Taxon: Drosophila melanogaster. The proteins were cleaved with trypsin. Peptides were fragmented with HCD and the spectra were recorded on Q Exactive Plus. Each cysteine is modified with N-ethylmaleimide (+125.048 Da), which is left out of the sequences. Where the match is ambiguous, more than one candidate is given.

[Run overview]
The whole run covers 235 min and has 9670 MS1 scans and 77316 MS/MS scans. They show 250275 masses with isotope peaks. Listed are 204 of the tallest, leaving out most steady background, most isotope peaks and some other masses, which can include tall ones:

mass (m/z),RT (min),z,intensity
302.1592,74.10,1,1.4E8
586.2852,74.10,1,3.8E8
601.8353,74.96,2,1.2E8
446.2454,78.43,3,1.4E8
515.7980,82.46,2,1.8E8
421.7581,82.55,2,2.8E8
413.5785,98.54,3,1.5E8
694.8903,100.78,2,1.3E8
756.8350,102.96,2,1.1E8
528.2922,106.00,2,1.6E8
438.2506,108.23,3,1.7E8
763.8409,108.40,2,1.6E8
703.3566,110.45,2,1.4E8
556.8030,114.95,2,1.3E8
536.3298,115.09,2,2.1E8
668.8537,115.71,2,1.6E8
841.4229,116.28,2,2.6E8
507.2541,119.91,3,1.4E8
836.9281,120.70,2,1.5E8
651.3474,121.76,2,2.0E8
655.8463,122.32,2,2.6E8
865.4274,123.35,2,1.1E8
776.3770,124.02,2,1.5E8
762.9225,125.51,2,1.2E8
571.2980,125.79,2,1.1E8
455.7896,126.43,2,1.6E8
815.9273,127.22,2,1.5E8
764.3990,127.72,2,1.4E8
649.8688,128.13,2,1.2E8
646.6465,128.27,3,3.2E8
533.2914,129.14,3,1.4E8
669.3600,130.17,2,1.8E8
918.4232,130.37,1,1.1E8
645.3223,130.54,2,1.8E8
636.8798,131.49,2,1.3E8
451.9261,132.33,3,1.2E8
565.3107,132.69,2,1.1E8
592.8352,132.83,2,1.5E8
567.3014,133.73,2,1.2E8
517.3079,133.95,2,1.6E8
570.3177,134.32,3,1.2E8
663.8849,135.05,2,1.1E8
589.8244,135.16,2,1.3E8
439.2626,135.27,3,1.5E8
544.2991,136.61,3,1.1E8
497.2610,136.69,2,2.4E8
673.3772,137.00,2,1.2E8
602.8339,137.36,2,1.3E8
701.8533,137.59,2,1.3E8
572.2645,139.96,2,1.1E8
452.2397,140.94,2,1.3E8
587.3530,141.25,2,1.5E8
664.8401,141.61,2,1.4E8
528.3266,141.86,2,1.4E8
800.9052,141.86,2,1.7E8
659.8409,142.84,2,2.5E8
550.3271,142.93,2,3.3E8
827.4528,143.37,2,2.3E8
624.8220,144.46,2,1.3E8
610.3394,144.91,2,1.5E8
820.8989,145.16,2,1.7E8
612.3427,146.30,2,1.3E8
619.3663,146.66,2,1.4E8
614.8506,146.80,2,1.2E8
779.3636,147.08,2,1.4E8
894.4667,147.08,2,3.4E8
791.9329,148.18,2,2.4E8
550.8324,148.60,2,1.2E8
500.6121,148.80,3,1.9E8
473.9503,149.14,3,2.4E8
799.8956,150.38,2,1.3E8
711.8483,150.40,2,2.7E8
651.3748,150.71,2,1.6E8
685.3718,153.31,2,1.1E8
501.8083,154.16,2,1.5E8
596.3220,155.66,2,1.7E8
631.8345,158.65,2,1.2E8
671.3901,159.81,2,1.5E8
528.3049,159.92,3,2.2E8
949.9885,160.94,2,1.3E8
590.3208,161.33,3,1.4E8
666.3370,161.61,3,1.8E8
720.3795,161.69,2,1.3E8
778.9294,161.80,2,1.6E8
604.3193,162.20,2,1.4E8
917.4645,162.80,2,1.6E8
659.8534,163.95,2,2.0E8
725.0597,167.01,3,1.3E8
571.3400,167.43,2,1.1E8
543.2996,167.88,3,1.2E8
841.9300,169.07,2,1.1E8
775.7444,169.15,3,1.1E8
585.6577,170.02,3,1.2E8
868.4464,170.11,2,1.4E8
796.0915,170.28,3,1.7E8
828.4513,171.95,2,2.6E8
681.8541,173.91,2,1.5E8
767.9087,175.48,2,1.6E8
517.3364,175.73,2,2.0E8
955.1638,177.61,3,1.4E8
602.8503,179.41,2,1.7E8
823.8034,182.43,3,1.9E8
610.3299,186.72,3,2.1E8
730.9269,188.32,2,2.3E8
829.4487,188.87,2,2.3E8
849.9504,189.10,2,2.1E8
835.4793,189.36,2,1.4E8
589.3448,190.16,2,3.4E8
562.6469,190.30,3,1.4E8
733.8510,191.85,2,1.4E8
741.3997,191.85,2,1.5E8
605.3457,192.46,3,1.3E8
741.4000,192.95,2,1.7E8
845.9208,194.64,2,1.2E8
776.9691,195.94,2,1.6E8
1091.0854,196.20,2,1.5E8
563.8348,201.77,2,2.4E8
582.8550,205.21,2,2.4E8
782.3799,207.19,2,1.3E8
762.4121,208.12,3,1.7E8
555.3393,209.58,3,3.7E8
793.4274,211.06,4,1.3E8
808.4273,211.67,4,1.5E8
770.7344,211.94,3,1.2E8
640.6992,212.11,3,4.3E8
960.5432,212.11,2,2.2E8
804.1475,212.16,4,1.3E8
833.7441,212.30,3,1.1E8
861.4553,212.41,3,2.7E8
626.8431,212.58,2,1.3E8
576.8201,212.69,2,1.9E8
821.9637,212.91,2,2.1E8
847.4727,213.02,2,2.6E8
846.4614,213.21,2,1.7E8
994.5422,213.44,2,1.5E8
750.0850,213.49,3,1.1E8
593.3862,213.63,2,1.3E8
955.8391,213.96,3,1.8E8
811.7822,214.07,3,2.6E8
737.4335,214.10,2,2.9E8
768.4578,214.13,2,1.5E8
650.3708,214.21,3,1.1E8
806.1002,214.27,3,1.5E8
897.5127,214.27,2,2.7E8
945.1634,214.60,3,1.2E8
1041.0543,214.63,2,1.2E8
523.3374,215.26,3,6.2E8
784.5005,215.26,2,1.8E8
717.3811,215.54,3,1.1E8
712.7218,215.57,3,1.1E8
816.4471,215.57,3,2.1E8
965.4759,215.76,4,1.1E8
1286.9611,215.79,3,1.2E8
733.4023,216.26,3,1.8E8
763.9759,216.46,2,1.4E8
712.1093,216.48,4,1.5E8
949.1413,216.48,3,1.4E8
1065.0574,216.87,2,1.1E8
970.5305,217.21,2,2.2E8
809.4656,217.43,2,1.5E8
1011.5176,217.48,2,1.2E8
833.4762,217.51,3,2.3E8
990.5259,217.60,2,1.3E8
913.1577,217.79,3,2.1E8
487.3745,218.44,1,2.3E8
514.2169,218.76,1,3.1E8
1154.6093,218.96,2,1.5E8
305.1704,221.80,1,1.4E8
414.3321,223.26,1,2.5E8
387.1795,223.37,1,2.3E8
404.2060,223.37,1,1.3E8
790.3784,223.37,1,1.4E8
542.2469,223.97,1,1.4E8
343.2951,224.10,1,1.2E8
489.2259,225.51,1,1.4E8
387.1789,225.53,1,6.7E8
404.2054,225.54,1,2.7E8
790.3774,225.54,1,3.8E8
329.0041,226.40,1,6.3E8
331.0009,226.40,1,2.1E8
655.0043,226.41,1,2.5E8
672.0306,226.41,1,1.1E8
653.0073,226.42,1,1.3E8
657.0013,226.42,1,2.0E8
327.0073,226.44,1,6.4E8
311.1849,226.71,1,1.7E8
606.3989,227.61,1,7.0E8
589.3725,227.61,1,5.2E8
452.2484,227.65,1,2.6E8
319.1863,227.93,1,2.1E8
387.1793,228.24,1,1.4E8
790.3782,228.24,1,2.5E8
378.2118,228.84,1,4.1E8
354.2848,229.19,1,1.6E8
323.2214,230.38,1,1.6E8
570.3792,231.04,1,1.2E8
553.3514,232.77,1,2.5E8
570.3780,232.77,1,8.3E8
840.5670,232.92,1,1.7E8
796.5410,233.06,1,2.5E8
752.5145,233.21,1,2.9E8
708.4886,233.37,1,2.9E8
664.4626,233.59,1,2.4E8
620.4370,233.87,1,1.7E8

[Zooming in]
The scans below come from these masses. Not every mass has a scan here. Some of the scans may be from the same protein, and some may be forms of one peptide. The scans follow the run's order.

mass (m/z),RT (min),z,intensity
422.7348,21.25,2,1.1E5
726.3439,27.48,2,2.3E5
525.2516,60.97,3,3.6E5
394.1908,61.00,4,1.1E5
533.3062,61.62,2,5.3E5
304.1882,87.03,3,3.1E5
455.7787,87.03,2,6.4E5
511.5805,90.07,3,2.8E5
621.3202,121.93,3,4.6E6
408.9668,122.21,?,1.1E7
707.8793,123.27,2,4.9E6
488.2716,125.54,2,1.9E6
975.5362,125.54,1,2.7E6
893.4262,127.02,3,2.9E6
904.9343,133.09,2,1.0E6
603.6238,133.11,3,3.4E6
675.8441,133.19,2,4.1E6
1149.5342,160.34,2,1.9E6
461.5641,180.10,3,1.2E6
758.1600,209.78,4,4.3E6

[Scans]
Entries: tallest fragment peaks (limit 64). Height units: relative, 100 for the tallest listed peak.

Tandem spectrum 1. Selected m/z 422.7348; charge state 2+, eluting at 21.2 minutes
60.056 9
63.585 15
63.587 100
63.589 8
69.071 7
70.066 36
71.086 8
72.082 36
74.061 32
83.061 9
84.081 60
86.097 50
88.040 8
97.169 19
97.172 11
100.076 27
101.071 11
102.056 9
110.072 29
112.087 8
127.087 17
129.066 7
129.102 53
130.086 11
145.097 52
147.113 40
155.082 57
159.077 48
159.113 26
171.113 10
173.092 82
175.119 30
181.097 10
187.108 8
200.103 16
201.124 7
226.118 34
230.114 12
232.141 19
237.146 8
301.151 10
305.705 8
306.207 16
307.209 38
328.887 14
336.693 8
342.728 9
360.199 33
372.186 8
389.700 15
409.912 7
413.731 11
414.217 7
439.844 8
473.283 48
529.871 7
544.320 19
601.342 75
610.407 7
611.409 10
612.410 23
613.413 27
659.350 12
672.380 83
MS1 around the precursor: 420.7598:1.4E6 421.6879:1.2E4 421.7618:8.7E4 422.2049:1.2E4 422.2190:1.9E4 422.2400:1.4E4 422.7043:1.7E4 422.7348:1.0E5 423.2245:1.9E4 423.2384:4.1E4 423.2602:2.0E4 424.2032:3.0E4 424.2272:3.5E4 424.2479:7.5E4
Likeliest peptide: ATAGAIQGR
How sure: 0.99
Peak labels: 175.119 is y1, 232.141 is y2, 360.199 is y3, 473.283 is y4, 237.146 is y4++, 544.320 is y5, 601.342 is y6, 672.380 is y7, 336.693 is y7++, 173.092 is b2, 301.151 is b4, 372.186 is b5, 155.082 is b2-H2O, 226.118 is b3-H2O, 145.097 is a2, 413.731 is precursor-H2O++, 129.066 is AG internal, 200.103 is AGA internal, 230.114 is TAG internal, 74.061 is Imm-T, 86.097 is Imm-L/I, 101.071 is Imm-Q, 112.087 is Imm-R-NH3

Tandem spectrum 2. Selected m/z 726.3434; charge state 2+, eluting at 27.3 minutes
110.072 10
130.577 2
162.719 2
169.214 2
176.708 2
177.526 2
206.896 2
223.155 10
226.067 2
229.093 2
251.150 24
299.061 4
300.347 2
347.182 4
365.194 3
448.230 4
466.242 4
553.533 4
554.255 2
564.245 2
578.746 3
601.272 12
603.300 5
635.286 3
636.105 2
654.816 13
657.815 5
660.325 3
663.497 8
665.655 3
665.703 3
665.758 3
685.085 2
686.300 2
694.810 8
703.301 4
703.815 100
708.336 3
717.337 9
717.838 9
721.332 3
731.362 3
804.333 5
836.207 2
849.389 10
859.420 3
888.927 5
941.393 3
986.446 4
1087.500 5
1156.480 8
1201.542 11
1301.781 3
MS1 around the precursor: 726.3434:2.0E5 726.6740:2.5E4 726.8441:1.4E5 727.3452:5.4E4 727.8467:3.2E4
Likeliest peptide: unassigned

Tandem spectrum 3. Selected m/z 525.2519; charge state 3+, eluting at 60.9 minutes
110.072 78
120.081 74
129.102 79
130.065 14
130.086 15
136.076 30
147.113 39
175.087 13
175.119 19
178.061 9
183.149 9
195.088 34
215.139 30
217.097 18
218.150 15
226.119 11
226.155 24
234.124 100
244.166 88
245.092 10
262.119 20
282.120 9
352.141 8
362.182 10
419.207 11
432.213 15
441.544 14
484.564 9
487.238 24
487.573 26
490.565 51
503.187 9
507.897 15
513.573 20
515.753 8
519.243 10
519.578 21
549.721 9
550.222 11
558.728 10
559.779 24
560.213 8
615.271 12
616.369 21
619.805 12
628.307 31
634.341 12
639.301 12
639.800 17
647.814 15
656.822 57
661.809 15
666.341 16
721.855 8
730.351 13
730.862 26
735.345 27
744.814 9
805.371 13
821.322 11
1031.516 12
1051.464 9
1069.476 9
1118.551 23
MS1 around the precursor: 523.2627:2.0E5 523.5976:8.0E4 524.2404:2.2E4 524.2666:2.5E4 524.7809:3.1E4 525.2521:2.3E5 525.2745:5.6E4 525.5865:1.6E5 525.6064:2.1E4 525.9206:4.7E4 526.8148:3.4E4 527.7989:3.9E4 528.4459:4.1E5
Likeliest peptide: NFGHSYDHGTLTPK
How sure: 0.99
Peak labels: 147.113 is y1, 244.166 is y2, 616.369 is y6, 1031.516 is y9, 1118.551 is y10, 559.779 is y10++, 628.307 is y11++, 419.207 is y11+++, 656.822 is y12++, 730.351 is y13++, 487.238 is y13+++, 262.119 is b2, 821.322 is b7, 558.728 is b10++, 615.271 is b11++, 129.102 is y1-H2O, 130.086 is y1-NH3, 226.155 is y2-H2O, 647.814 is y12-H2O++, 245.092 is b2-NH3, 549.721 is b10-H2O++, 234.124 is a2, 519.243 is precursor-H2O+++, 519.578 is precursor-NH3+++, 195.088 is GH internal, 215.139 is TL internal, 282.120 is GHS internal, 503.187 is HSYD internal, 110.072 is Imm-H, 120.081 is Imm-F, 136.076 is Imm-Y, 487.573 is y13+++ isotope, 550.222 is b10-H2O++ isotope

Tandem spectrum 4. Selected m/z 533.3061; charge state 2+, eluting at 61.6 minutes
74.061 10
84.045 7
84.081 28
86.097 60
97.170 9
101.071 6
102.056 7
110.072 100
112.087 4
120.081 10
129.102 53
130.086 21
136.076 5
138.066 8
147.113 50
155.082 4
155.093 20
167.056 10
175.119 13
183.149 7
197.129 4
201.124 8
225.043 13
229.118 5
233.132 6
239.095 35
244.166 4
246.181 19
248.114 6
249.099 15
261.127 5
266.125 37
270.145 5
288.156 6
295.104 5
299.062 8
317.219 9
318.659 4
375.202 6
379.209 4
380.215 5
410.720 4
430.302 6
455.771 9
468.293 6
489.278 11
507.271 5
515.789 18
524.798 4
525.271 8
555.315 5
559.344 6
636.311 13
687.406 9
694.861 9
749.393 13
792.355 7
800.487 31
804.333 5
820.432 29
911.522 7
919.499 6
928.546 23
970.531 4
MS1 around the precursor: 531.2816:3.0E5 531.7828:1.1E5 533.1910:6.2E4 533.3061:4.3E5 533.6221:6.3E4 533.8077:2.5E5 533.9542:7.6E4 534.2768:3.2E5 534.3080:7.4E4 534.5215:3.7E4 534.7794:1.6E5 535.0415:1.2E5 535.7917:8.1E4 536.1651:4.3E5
Likeliest peptide: HQLQELAVK
How sure: 0.99
Peak labels: 147.113 is y1, 246.181 is y2, 317.219 is y3, 430.302 is y4, 559.344 is y5, 687.406 is y6, 800.487 is y7, 928.546 is y8, 266.125 is b2, 379.209 is b3, 507.271 is b4, 636.311 is b5, 318.659 is b5++, 749.393 is b6, 375.202 is b6++, 820.432 is b7, 410.720 is b7++, 919.499 is b8, 129.102 is y1-H2O, 130.086 is y1-NH3, 911.522 is y8-NH3, 455.771 is y8-H2O++, 248.114 is b2-H2O, 249.099 is b2-NH3, 524.798 is precursor-NH3++, 84.045 is Imm-E-H2O, 84.081 is Imm-K-NH3, 86.097 is Imm-L/I, 101.071 is Imm-Q, 102.056 is Imm-E, 110.072 is Imm-H

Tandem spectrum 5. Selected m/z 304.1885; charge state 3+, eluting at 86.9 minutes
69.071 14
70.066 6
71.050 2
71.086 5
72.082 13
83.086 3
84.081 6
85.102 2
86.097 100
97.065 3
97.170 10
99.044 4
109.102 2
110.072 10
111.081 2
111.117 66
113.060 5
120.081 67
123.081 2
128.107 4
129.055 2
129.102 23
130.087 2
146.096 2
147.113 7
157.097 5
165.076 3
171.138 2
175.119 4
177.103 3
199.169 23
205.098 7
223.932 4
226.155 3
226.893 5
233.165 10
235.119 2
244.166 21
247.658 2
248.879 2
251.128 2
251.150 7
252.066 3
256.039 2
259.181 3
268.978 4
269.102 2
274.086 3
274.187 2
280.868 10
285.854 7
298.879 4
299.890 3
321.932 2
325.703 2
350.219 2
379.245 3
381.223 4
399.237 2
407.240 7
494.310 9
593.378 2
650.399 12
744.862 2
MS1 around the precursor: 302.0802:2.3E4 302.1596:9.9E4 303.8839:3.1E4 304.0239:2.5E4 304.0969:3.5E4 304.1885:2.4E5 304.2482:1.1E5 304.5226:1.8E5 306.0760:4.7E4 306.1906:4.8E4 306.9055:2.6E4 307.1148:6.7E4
Likeliest peptide: IFGVLHPK
How sure: 0.99
Peak labels: 147.113 is y1, 244.166 is y2, 381.223 is y3, 494.310 is y4, 247.658 is y4++, 593.378 is y5, 650.399 is y6, 325.703 is y6++, 399.237 is y7++, 129.102 is y1-H2O, 130.087 is y1-NH3, 226.155 is y2-H2O, 233.165 is a2, 157.097 is GV internal, 177.103 is FG-CO internal, 205.098 is FG internal, 235.119 is HP internal, 251.150 is LH internal, 350.219 is VLH internal, 407.240 is GVLH internal, 70.066 is Imm-P, 72.082 is Imm-V, 84.081 is Imm-K-NH3, 86.097 is Imm-L/I, 110.072 is Imm-H, 120.081 is Imm-F

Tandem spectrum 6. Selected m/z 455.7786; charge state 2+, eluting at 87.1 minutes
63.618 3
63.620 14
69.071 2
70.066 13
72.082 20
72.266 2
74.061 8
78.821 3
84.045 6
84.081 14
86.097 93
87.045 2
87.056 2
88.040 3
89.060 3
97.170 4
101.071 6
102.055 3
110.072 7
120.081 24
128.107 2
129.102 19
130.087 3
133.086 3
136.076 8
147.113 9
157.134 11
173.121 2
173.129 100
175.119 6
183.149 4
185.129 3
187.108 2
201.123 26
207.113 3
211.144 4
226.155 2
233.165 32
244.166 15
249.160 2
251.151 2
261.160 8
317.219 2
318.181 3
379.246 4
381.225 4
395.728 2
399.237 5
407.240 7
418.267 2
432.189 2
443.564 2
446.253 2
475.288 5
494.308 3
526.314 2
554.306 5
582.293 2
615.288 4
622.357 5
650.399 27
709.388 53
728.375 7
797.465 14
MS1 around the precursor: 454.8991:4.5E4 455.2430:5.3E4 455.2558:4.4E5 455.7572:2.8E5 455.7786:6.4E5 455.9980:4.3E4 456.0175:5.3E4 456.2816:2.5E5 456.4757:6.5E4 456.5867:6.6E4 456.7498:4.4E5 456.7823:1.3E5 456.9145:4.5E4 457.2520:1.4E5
Same neutral mass as scan 5, in a different charge state and at about the same time. Recurring here: that scan's y1, y2, y3, y4, y6 and y7++.
Likeliest peptide: IFGVLHPK
How sure: 0.99
Peak labels: 147.113 is y1, 244.166 is y2, 381.225 is y3, 494.308 is y4, 650.399 is y6, 797.465 is y7, 399.237 is y7++, 261.160 is b2, 318.181 is b3, 129.102 is y1-H2O, 130.087 is y1-NH3, 226.155 is y2-H2O, 233.165 is a2, 251.151 is LH internal, 407.240 is GVLH internal, 70.066 is Imm-P, 72.082 is Imm-V, 84.081 is Imm-K-NH3, 86.097 is Imm-L/I, 110.072 is Imm-H, 120.081 is Imm-F

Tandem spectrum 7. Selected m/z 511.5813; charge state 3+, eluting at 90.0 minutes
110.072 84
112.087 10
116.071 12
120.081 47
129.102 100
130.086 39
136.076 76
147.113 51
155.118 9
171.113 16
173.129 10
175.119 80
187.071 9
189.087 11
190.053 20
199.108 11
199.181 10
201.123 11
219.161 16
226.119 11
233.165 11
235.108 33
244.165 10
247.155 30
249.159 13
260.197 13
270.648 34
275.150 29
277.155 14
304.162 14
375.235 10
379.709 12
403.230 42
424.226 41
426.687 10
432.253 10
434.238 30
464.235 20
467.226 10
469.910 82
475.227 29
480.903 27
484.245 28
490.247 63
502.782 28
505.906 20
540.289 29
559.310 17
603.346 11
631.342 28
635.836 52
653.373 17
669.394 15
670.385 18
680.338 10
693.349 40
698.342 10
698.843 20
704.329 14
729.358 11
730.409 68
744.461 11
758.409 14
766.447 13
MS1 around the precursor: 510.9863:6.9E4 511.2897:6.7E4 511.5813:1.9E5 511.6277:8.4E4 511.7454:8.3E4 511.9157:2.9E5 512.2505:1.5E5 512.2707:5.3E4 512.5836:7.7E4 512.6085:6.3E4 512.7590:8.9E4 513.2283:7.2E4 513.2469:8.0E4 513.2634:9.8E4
Likeliest peptide: M[+15.9949]DGERFQLHIDR
How sure: 0.99
Peak labels: 175.119 is y1, 403.230 is y3, 540.289 is y4, 270.648 is y4++, 653.373 is y5, 635.836 is y10++, 424.226 is y10+++, 693.349 is y11++, 490.247 is precursor-CH4SO+++, 505.906 is precursor-NH3+++, 110.072 is Imm-H, 112.087 is Imm-R-NH3, 120.081 is Imm-F

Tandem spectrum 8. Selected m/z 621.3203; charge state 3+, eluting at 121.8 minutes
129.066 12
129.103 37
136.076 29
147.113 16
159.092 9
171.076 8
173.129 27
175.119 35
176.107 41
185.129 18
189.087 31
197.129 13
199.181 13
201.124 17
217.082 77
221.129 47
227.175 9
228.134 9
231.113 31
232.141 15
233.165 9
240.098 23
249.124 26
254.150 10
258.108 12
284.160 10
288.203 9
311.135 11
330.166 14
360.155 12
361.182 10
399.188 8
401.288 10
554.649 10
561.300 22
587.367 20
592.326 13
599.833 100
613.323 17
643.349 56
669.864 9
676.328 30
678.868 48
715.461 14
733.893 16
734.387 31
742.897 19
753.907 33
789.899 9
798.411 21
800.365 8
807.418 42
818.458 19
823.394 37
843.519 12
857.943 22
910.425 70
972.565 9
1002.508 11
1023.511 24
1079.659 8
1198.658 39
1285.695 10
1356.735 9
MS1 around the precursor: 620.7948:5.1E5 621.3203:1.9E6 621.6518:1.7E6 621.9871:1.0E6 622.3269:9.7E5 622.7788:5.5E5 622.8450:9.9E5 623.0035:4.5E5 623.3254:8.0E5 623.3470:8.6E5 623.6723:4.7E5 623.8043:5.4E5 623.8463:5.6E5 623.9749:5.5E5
Likeliest peptide: FTEQASPEEQKWLIR
How sure: 0.99
Peak labels: 175.119 is y1, 288.203 is y2, 401.288 is y3, 587.367 is y4, 715.461 is y5, 843.519 is y6, 972.565 is y7, 1198.658 is y9, 599.833 is y9++, 1285.695 is y10, 643.349 is y10++, 1356.735 is y11, 678.868 is y11++, 742.897 is y12++, 807.418 is y13++, 857.943 is y14++, 249.124 is b2, 669.864 is y11-H2O++, 733.893 is y12-H2O++, 734.387 is y12-NH3++, 798.411 is y13-H2O++, 231.113 is b2-H2O, 360.155 is b3-H2O, 221.129 is a2, 199.181 is LI-CO internal, 227.175 is LI internal, 240.098 is EQ-H2O internal, 258.108 is EQ internal, 159.092 is Imm-W

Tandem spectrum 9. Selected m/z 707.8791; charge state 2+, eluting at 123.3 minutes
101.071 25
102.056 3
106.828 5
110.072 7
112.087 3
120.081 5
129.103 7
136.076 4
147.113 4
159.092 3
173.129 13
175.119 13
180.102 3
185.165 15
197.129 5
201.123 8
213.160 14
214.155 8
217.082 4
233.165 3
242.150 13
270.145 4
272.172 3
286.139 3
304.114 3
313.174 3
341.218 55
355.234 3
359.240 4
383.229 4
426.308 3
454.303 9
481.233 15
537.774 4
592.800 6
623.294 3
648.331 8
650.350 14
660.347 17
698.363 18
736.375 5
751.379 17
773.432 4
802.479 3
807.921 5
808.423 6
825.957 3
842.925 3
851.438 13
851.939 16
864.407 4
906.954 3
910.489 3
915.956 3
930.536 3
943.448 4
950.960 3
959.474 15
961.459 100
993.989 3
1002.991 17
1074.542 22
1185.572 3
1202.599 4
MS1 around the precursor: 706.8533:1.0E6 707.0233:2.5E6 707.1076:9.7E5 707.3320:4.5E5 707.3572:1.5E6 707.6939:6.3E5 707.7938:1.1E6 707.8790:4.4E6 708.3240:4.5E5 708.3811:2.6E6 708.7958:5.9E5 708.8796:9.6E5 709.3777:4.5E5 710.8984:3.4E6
Likeliest peptide: VLQLPTDSSDAIR
How sure: 0.99
Peak labels: 175.119 is y1, 359.240 is y3, 648.331 is y6, 864.407 is y8, 961.459 is y9, 481.233 is y9++, 1074.542 is y10, 537.774 is y10++, 1202.599 is y11, 213.160 is b2, 341.218 is b3, 454.303 is b4, 943.448 is y9-H2O, 1185.572 is y11-NH3, 592.800 is y11-H2O++, 185.165 is a2, 426.308 is a4, 214.155 is LQ-CO internal, 217.082 is TD internal, 242.150 is LQ internal, 304.114 is TDS internal, 355.234 is LQL internal, 101.071 is Imm-Q, 112.087 is Imm-R-NH3

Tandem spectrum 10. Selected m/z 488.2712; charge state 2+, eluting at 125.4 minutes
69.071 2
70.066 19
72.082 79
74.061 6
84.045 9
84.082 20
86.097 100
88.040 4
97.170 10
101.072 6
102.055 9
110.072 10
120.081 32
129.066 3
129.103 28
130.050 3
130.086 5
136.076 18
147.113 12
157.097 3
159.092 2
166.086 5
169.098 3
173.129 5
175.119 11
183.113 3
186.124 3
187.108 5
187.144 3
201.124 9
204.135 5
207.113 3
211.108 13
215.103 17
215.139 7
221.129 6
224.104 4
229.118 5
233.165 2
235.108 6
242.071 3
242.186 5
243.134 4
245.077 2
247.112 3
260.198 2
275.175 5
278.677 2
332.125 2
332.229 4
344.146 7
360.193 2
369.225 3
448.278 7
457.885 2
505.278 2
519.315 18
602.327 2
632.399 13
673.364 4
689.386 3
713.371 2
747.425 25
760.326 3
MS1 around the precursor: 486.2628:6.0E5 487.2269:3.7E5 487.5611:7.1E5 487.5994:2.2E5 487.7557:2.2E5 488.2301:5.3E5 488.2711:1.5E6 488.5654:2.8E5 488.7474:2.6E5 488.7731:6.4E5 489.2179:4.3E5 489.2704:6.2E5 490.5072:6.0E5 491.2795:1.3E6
Likeliest peptide: [+42.0106]-SVDIASTIK
How sure: 0.99
Peak labels: 147.113 is y1, 260.198 is y2, 448.278 is y4, 519.315 is y5, 632.399 is y6, 747.425 is y7, 130.050 is b1, 229.118 is b2, 344.146 is b3, 129.103 is y1-H2O, 130.086 is y1-NH3, 242.186 is y2-H2O, 211.108 is b2-H2O, 102.055 is a1, 201.124 is a2, 187.108 is VD-CO internal, 187.144 is TI-CO internal, 215.103 is VD internal, 215.139 is TI internal, 72.082 is Imm-V, 74.061 is Imm-T, 84.082 is Imm-K-NH3, 86.097 is Imm-L/I, 88.040 is Imm-D

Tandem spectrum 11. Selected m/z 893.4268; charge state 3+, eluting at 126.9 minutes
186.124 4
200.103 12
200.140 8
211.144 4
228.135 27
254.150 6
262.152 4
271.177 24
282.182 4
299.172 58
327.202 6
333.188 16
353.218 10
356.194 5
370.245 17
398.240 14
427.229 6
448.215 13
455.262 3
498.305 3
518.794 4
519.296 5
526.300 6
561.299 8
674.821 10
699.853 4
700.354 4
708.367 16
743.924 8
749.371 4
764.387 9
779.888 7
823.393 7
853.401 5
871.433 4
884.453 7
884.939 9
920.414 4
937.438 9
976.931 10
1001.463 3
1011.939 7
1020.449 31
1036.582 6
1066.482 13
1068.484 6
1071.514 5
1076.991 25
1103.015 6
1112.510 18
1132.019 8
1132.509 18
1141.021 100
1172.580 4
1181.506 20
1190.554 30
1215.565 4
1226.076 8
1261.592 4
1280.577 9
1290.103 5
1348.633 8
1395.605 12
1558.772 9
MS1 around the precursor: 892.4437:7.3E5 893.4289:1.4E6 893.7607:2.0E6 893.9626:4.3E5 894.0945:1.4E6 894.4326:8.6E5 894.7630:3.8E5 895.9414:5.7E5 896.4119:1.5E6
Likeliest peptide: VGAAVGALSNNSNKDVDENDFIDASR
How sure: 0.99
Peak labels: 262.152 is y2, 333.188 is y3, 448.215 is y4, 561.299 is y5, 708.367 is y6, 823.393 is y7, 937.438 is y8, 1066.482 is y9, 1181.506 is y10, 1280.577 is y11, 1395.605 is y12, 976.931 is y17++, 1020.449 is y18++, 1076.991 is y19++, 1112.510 is y20++, 1141.021 is y21++, 1190.554 is y22++, 1226.076 is y23++, 1261.592 is y24++, 1290.103 is y25++, 228.135 is b3, 299.172 is b4, 398.240 is b5, 455.262 is b6, 526.300 is b7, 699.853 is b15++, 920.414 is y8-NH3, 1011.939 is y18-NH3++, 1068.484 is y19-NH3++, 1132.019 is y21-H2O++, 1132.509 is y21-NH3++, 200.140 is a3, 271.177 is a4, 370.245 is a5, 498.305 is a7, 200.103 is GAA internal, 700.354 is b15++ isotope

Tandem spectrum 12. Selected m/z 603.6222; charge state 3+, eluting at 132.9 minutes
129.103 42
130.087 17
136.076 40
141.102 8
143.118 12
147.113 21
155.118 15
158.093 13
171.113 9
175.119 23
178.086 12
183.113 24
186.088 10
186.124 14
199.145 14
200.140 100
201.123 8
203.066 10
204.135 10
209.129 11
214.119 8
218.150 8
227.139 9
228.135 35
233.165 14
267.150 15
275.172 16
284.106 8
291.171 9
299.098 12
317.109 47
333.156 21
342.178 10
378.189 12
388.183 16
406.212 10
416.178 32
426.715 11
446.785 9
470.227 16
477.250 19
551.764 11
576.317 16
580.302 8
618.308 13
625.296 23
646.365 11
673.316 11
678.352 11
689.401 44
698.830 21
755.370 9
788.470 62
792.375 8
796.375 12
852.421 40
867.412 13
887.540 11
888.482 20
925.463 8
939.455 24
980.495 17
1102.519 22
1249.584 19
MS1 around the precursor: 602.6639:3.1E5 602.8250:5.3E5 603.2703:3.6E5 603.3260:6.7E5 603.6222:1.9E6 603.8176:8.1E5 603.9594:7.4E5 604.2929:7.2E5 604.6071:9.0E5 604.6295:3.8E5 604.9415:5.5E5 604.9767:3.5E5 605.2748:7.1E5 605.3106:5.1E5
Likeliest peptide: NLNAFFYSPHGDEVAK
How sure: 0.99
Peak labels: 147.113 is y1, 218.150 is y2, 618.308 is y6, 755.370 is y7, 378.189 is y7++, 852.421 is y8, 426.715 is y8++, 939.455 is y9, 470.227 is y9++, 1102.519 is y10, 551.764 is y10++, 1249.584 is y11, 625.296 is y11++, 698.830 is y12++, 228.135 is b2, 342.178 is b3, 129.103 is y1-H2O, 130.087 is y1-NH3, 201.123 is y2-NH3, 200.140 is a2, 143.118 is VA-CO internal, 158.093 is NA-CO internal, 171.113 is VA internal, 186.088 is NA internal, 333.156 is NAF internal, 136.076 is Imm-Y

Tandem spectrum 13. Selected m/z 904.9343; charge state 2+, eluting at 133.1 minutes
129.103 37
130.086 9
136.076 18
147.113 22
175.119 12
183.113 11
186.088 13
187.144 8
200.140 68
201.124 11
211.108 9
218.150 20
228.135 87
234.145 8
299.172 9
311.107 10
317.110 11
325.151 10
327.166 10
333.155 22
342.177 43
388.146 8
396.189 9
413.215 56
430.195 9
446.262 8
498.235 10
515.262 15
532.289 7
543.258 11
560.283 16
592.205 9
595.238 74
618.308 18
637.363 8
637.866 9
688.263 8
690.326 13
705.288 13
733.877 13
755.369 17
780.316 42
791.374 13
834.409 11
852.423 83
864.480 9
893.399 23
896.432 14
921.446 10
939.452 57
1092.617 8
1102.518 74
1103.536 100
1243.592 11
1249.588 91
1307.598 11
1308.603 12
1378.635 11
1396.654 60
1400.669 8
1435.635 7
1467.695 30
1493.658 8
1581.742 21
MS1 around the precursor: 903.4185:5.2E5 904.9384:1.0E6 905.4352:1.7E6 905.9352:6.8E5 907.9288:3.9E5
Same neutral mass as scan 12, in a different charge state and at about the same time. The peaks in common include scan 12's y1, y2, y6, y7, y8, y9, y10 and y11.
Likeliest peptide: NLNAFFYSPHGDEVAK
How sure: 0.99
Peak labels: 147.113 is y1, 218.150 is y2, 446.262 is y4, 618.308 is y6, 755.369 is y7, 852.423 is y8, 939.452 is y9, 1102.518 is y10, 1249.588 is y11, 1396.654 is y12, 1467.695 is y13, 1581.742 is y14, 791.374 is y14++, 228.135 is b2, 342.177 is b3, 413.215 is b4, 560.283 is b5, 129.103 is y1-H2O, 130.086 is y1-NH3, 201.124 is y2-NH3, 834.409 is y8-H2O, 921.446 is y9-H2O, 1378.635 is y12-H2O, 211.108 is b2-NH3, 325.151 is b3-NH3, 396.189 is b4-NH3, 543.258 is b5-NH3, 690.326 is b6-NH3, 200.140 is a2, 532.289 is a5, 186.088 is NA internal, 299.172 is LNA internal, 333.155 is NAF internal, 136.076 is Imm-Y

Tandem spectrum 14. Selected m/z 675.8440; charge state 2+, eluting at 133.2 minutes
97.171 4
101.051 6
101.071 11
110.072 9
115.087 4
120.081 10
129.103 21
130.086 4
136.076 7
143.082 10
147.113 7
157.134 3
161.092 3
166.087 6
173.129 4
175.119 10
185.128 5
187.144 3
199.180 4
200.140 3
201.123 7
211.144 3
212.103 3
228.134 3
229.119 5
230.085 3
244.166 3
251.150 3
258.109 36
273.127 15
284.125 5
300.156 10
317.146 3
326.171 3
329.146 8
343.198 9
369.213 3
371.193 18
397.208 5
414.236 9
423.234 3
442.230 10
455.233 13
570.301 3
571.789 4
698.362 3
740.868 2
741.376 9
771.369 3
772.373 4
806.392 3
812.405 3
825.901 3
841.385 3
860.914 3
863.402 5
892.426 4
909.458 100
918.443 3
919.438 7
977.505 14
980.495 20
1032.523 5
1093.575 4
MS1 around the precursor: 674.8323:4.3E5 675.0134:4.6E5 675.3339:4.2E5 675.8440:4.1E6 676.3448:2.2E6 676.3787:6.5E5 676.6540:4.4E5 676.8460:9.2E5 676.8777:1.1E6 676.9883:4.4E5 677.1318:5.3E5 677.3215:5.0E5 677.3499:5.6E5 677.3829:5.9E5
Likeliest peptide: AADLAPNGAFFTR
How sure: 0.99
Peak labels: 175.119 is y1, 423.234 is y3, 570.301 is y4, 698.362 is y6, 812.405 is y7, 909.458 is y8, 455.233 is y8++, 980.495 is y9, 1093.575 is y10, 143.082 is b2, 258.109 is b3, 371.193 is b4, 442.230 is b5, 892.426 is y8-NH3, 115.087 is a2, 343.198 is a4, 414.236 is a5, 157.134 is LA-CO internal, 185.128 is LA internal, 201.123 is DL-CO internal, 212.103 is PN internal, 229.119 is DL internal, 300.156 is ADL internal, 397.208 is DLAP internal, 120.081 is Imm-F

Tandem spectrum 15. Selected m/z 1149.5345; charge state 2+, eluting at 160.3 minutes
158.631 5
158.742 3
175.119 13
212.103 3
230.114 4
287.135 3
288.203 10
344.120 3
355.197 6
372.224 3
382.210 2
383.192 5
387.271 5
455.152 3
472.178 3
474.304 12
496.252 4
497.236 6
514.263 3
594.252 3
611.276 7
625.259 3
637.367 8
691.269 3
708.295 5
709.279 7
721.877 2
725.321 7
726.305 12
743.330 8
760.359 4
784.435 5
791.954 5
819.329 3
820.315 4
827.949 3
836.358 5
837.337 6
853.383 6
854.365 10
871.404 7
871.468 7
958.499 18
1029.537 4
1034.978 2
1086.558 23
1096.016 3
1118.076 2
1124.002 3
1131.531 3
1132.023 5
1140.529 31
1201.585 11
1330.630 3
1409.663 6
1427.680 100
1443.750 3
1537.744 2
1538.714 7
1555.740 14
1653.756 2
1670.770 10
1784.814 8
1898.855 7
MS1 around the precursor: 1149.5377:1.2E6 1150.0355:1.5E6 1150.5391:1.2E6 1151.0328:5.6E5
Likeliest peptide: QTGLNNDQPEDGASSFYSVLR
How sure: 0.99
Peak labels: 175.119 is y1, 288.203 is y2, 387.271 is y3, 474.304 is y4, 637.367 is y5, 784.435 is y6, 871.468 is y7, 958.499 is y8, 1029.537 is y9, 1086.558 is y10, 1201.585 is y11, 1330.630 is y12, 1427.680 is y13, 1555.740 is y14, 1670.770 is y15, 1784.814 is y16, 1898.855 is y17, 1034.978 is y19++, 230.114 is b2, 287.135 is b3, 514.263 is b5, 743.330 is b7, 1409.663 is y13-H2O, 1538.714 is y14-NH3, 212.103 is b2-H2O, 382.210 is b4-H2O, 383.192 is b4-NH3, 496.252 is b5-H2O, 497.236 is b5-NH3, 611.276 is b6-NH3, 725.321 is b7-H2O, 726.305 is b7-NH3, 853.383 is b8-H2O, 854.365 is b8-NH3, 1140.529 is precursor-H2O++, 344.120 is NND internal, 472.178 is NNDQ internal

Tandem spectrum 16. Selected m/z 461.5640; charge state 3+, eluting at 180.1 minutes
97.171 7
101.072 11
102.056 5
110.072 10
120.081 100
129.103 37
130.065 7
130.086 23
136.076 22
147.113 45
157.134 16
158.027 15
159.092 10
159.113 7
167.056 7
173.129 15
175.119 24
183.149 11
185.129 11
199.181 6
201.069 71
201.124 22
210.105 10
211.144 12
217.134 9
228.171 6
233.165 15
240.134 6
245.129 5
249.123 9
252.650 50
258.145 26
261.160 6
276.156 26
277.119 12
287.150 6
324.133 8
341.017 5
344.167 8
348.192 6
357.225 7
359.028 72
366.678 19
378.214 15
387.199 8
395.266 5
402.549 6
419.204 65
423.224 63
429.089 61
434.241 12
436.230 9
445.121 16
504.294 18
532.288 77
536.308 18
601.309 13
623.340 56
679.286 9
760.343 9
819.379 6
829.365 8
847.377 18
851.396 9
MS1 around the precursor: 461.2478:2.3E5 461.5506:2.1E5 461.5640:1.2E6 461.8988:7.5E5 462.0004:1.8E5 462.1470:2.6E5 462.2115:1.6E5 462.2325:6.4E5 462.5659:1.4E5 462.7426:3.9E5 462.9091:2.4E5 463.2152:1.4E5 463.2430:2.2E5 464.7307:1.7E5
Likeliest peptide: FRDICSLFEK
How sure: 0.99
Peak labels: 147.113 is y1, 276.156 is y2, 423.224 is y3, 536.308 is y4, 623.340 is y5, 851.396 is y6, 419.204 is b3, 210.105 is b3++, 532.288 is b4, 760.343 is b5, 847.377 is b6, 129.103 is y1-H2O, 130.086 is y1-NH3, 258.145 is y2-H2O, 287.150 is b2-NH3, 829.365 is b6-H2O, 504.294 is a4, 819.379 is a6, 173.129 is SL-CO internal, 201.124 is SL internal, 233.165 is LF-CO internal, 249.123 is FE-CO internal, 261.160 is LF internal, 277.119 is FE internal, 348.192 is SLF internal, 102.056 is Imm-E, 120.081 is Imm-F

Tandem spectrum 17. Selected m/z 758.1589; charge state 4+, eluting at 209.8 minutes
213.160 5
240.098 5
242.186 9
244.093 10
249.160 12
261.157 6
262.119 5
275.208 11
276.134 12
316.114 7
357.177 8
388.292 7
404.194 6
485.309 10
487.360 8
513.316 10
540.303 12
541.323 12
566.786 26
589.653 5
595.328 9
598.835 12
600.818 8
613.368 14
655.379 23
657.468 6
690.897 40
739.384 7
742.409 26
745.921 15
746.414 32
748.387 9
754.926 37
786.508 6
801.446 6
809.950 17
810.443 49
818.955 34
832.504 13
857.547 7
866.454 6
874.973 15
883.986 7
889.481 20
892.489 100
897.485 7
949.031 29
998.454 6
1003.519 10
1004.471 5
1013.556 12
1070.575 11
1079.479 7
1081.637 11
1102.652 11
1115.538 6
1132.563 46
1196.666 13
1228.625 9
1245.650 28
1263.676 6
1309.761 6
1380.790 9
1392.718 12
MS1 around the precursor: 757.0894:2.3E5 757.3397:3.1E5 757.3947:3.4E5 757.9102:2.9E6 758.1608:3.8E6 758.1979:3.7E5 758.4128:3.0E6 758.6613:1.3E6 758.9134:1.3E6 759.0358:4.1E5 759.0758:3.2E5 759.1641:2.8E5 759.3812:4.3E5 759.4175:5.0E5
Likeliest peptide: KIGSVQEFNELFQQALDSHAEGIVLKK at M+1
How sure: 0.99
Peak labels: 275.208 is y2, 388.292 is y3, 487.360 is y4, 657.468 is y6, 786.508 is y7, 857.547 is y8, 1081.637 is y10, 541.323 is y10++, 1196.666 is y11, 598.835 is y11++, 1309.761 is y12, 655.379 is y12++, 1380.790 is y13, 690.897 is y13++, 754.926 is y14++, 818.955 is y15++, 892.489 is y16++, 595.328 is y16+++, 949.031 is y17++, 1013.556 is y18++, 1070.575 is y19++, 242.186 is b2, 485.309 is b5, 613.368 is b6, 742.409 is b7, 889.481 is b8, 1003.519 is b9, 1132.563 is b10, 566.786 is b10++, 1245.650 is b11, 1392.718 is b12, 745.921 is y14-H2O++, 746.414 is y14-NH3++, 809.950 is y15-H2O++, 810.443 is y15-NH3++, 1115.538 is b10-NH3, 1228.625 is b11-NH3, 213.160 is IV internal, 244.093 is NE internal, 262.119 is FN internal, 276.134 is FQ internal, 357.177 is VQE internal, 404.194 is FQQ internal

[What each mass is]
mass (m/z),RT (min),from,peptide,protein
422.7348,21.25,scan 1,ATAGAIQGR,alpha-Cat
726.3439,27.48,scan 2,no label,-
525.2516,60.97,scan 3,NFGHSYDHGTLTPK,DNAlig4
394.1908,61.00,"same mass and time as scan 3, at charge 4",NFGHSYDHGTLTPK,DNAlig4
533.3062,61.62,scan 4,HQLQELAVK,DNAlig4
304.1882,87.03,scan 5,IFGVLHPK,DNAlig4
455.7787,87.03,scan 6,IFGVLHPK,DNAlig4
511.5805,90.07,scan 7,M[+15.9949]DGERFQLHIDR,DNAlig4
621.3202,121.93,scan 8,FTEQASPEEQKWLIR,DNAlig4
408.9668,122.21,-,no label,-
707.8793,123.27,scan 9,VLQLPTDSSDAIR,DNAlig4
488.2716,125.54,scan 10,[+42.0106]-SVDIASTIK,DNAlig4
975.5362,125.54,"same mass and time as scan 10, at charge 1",[+42.0106]-SVDIASTIK,DNAlig4
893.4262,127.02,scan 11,VGAAVGALSNNSNKDVDENDFIDASR,alpha-Cat
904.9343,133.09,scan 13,NLNAFFYSPHGDEVAK,DNAlig4
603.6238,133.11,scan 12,NLNAFFYSPHGDEVAK,DNAlig4
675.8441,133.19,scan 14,AADLAPNGAFFTR,DNAlig4
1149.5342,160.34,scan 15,QTGLNNDQPEDGASSFYSVLR,DNAlig4
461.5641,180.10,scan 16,FRDICSLFEK,DNAlig4
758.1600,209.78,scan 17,KIGSVQEFNELFQQALDSHAEGIVLKK at M+1,DNAlig4

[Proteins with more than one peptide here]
- Scans 1 and 11: 2 peptides of Catenin alpha (alpha-Cat, P35220). These scans cover residues 543-551 and 594-619 of its 917 residues.
- Scans 3, 4, 5, 6, 7, 8, 9, 10, 12, 13, 14, 15, 16 and 17: 12 peptides of DNA ligase 4 (DNAlig4, Q8MS06). These scans cover residues 2-20, 51-71, 98-110, 168-182, 197-204, 283-294, 310-323, 416-442, 572-584, 689-697 and 832-847 of its 918 residues.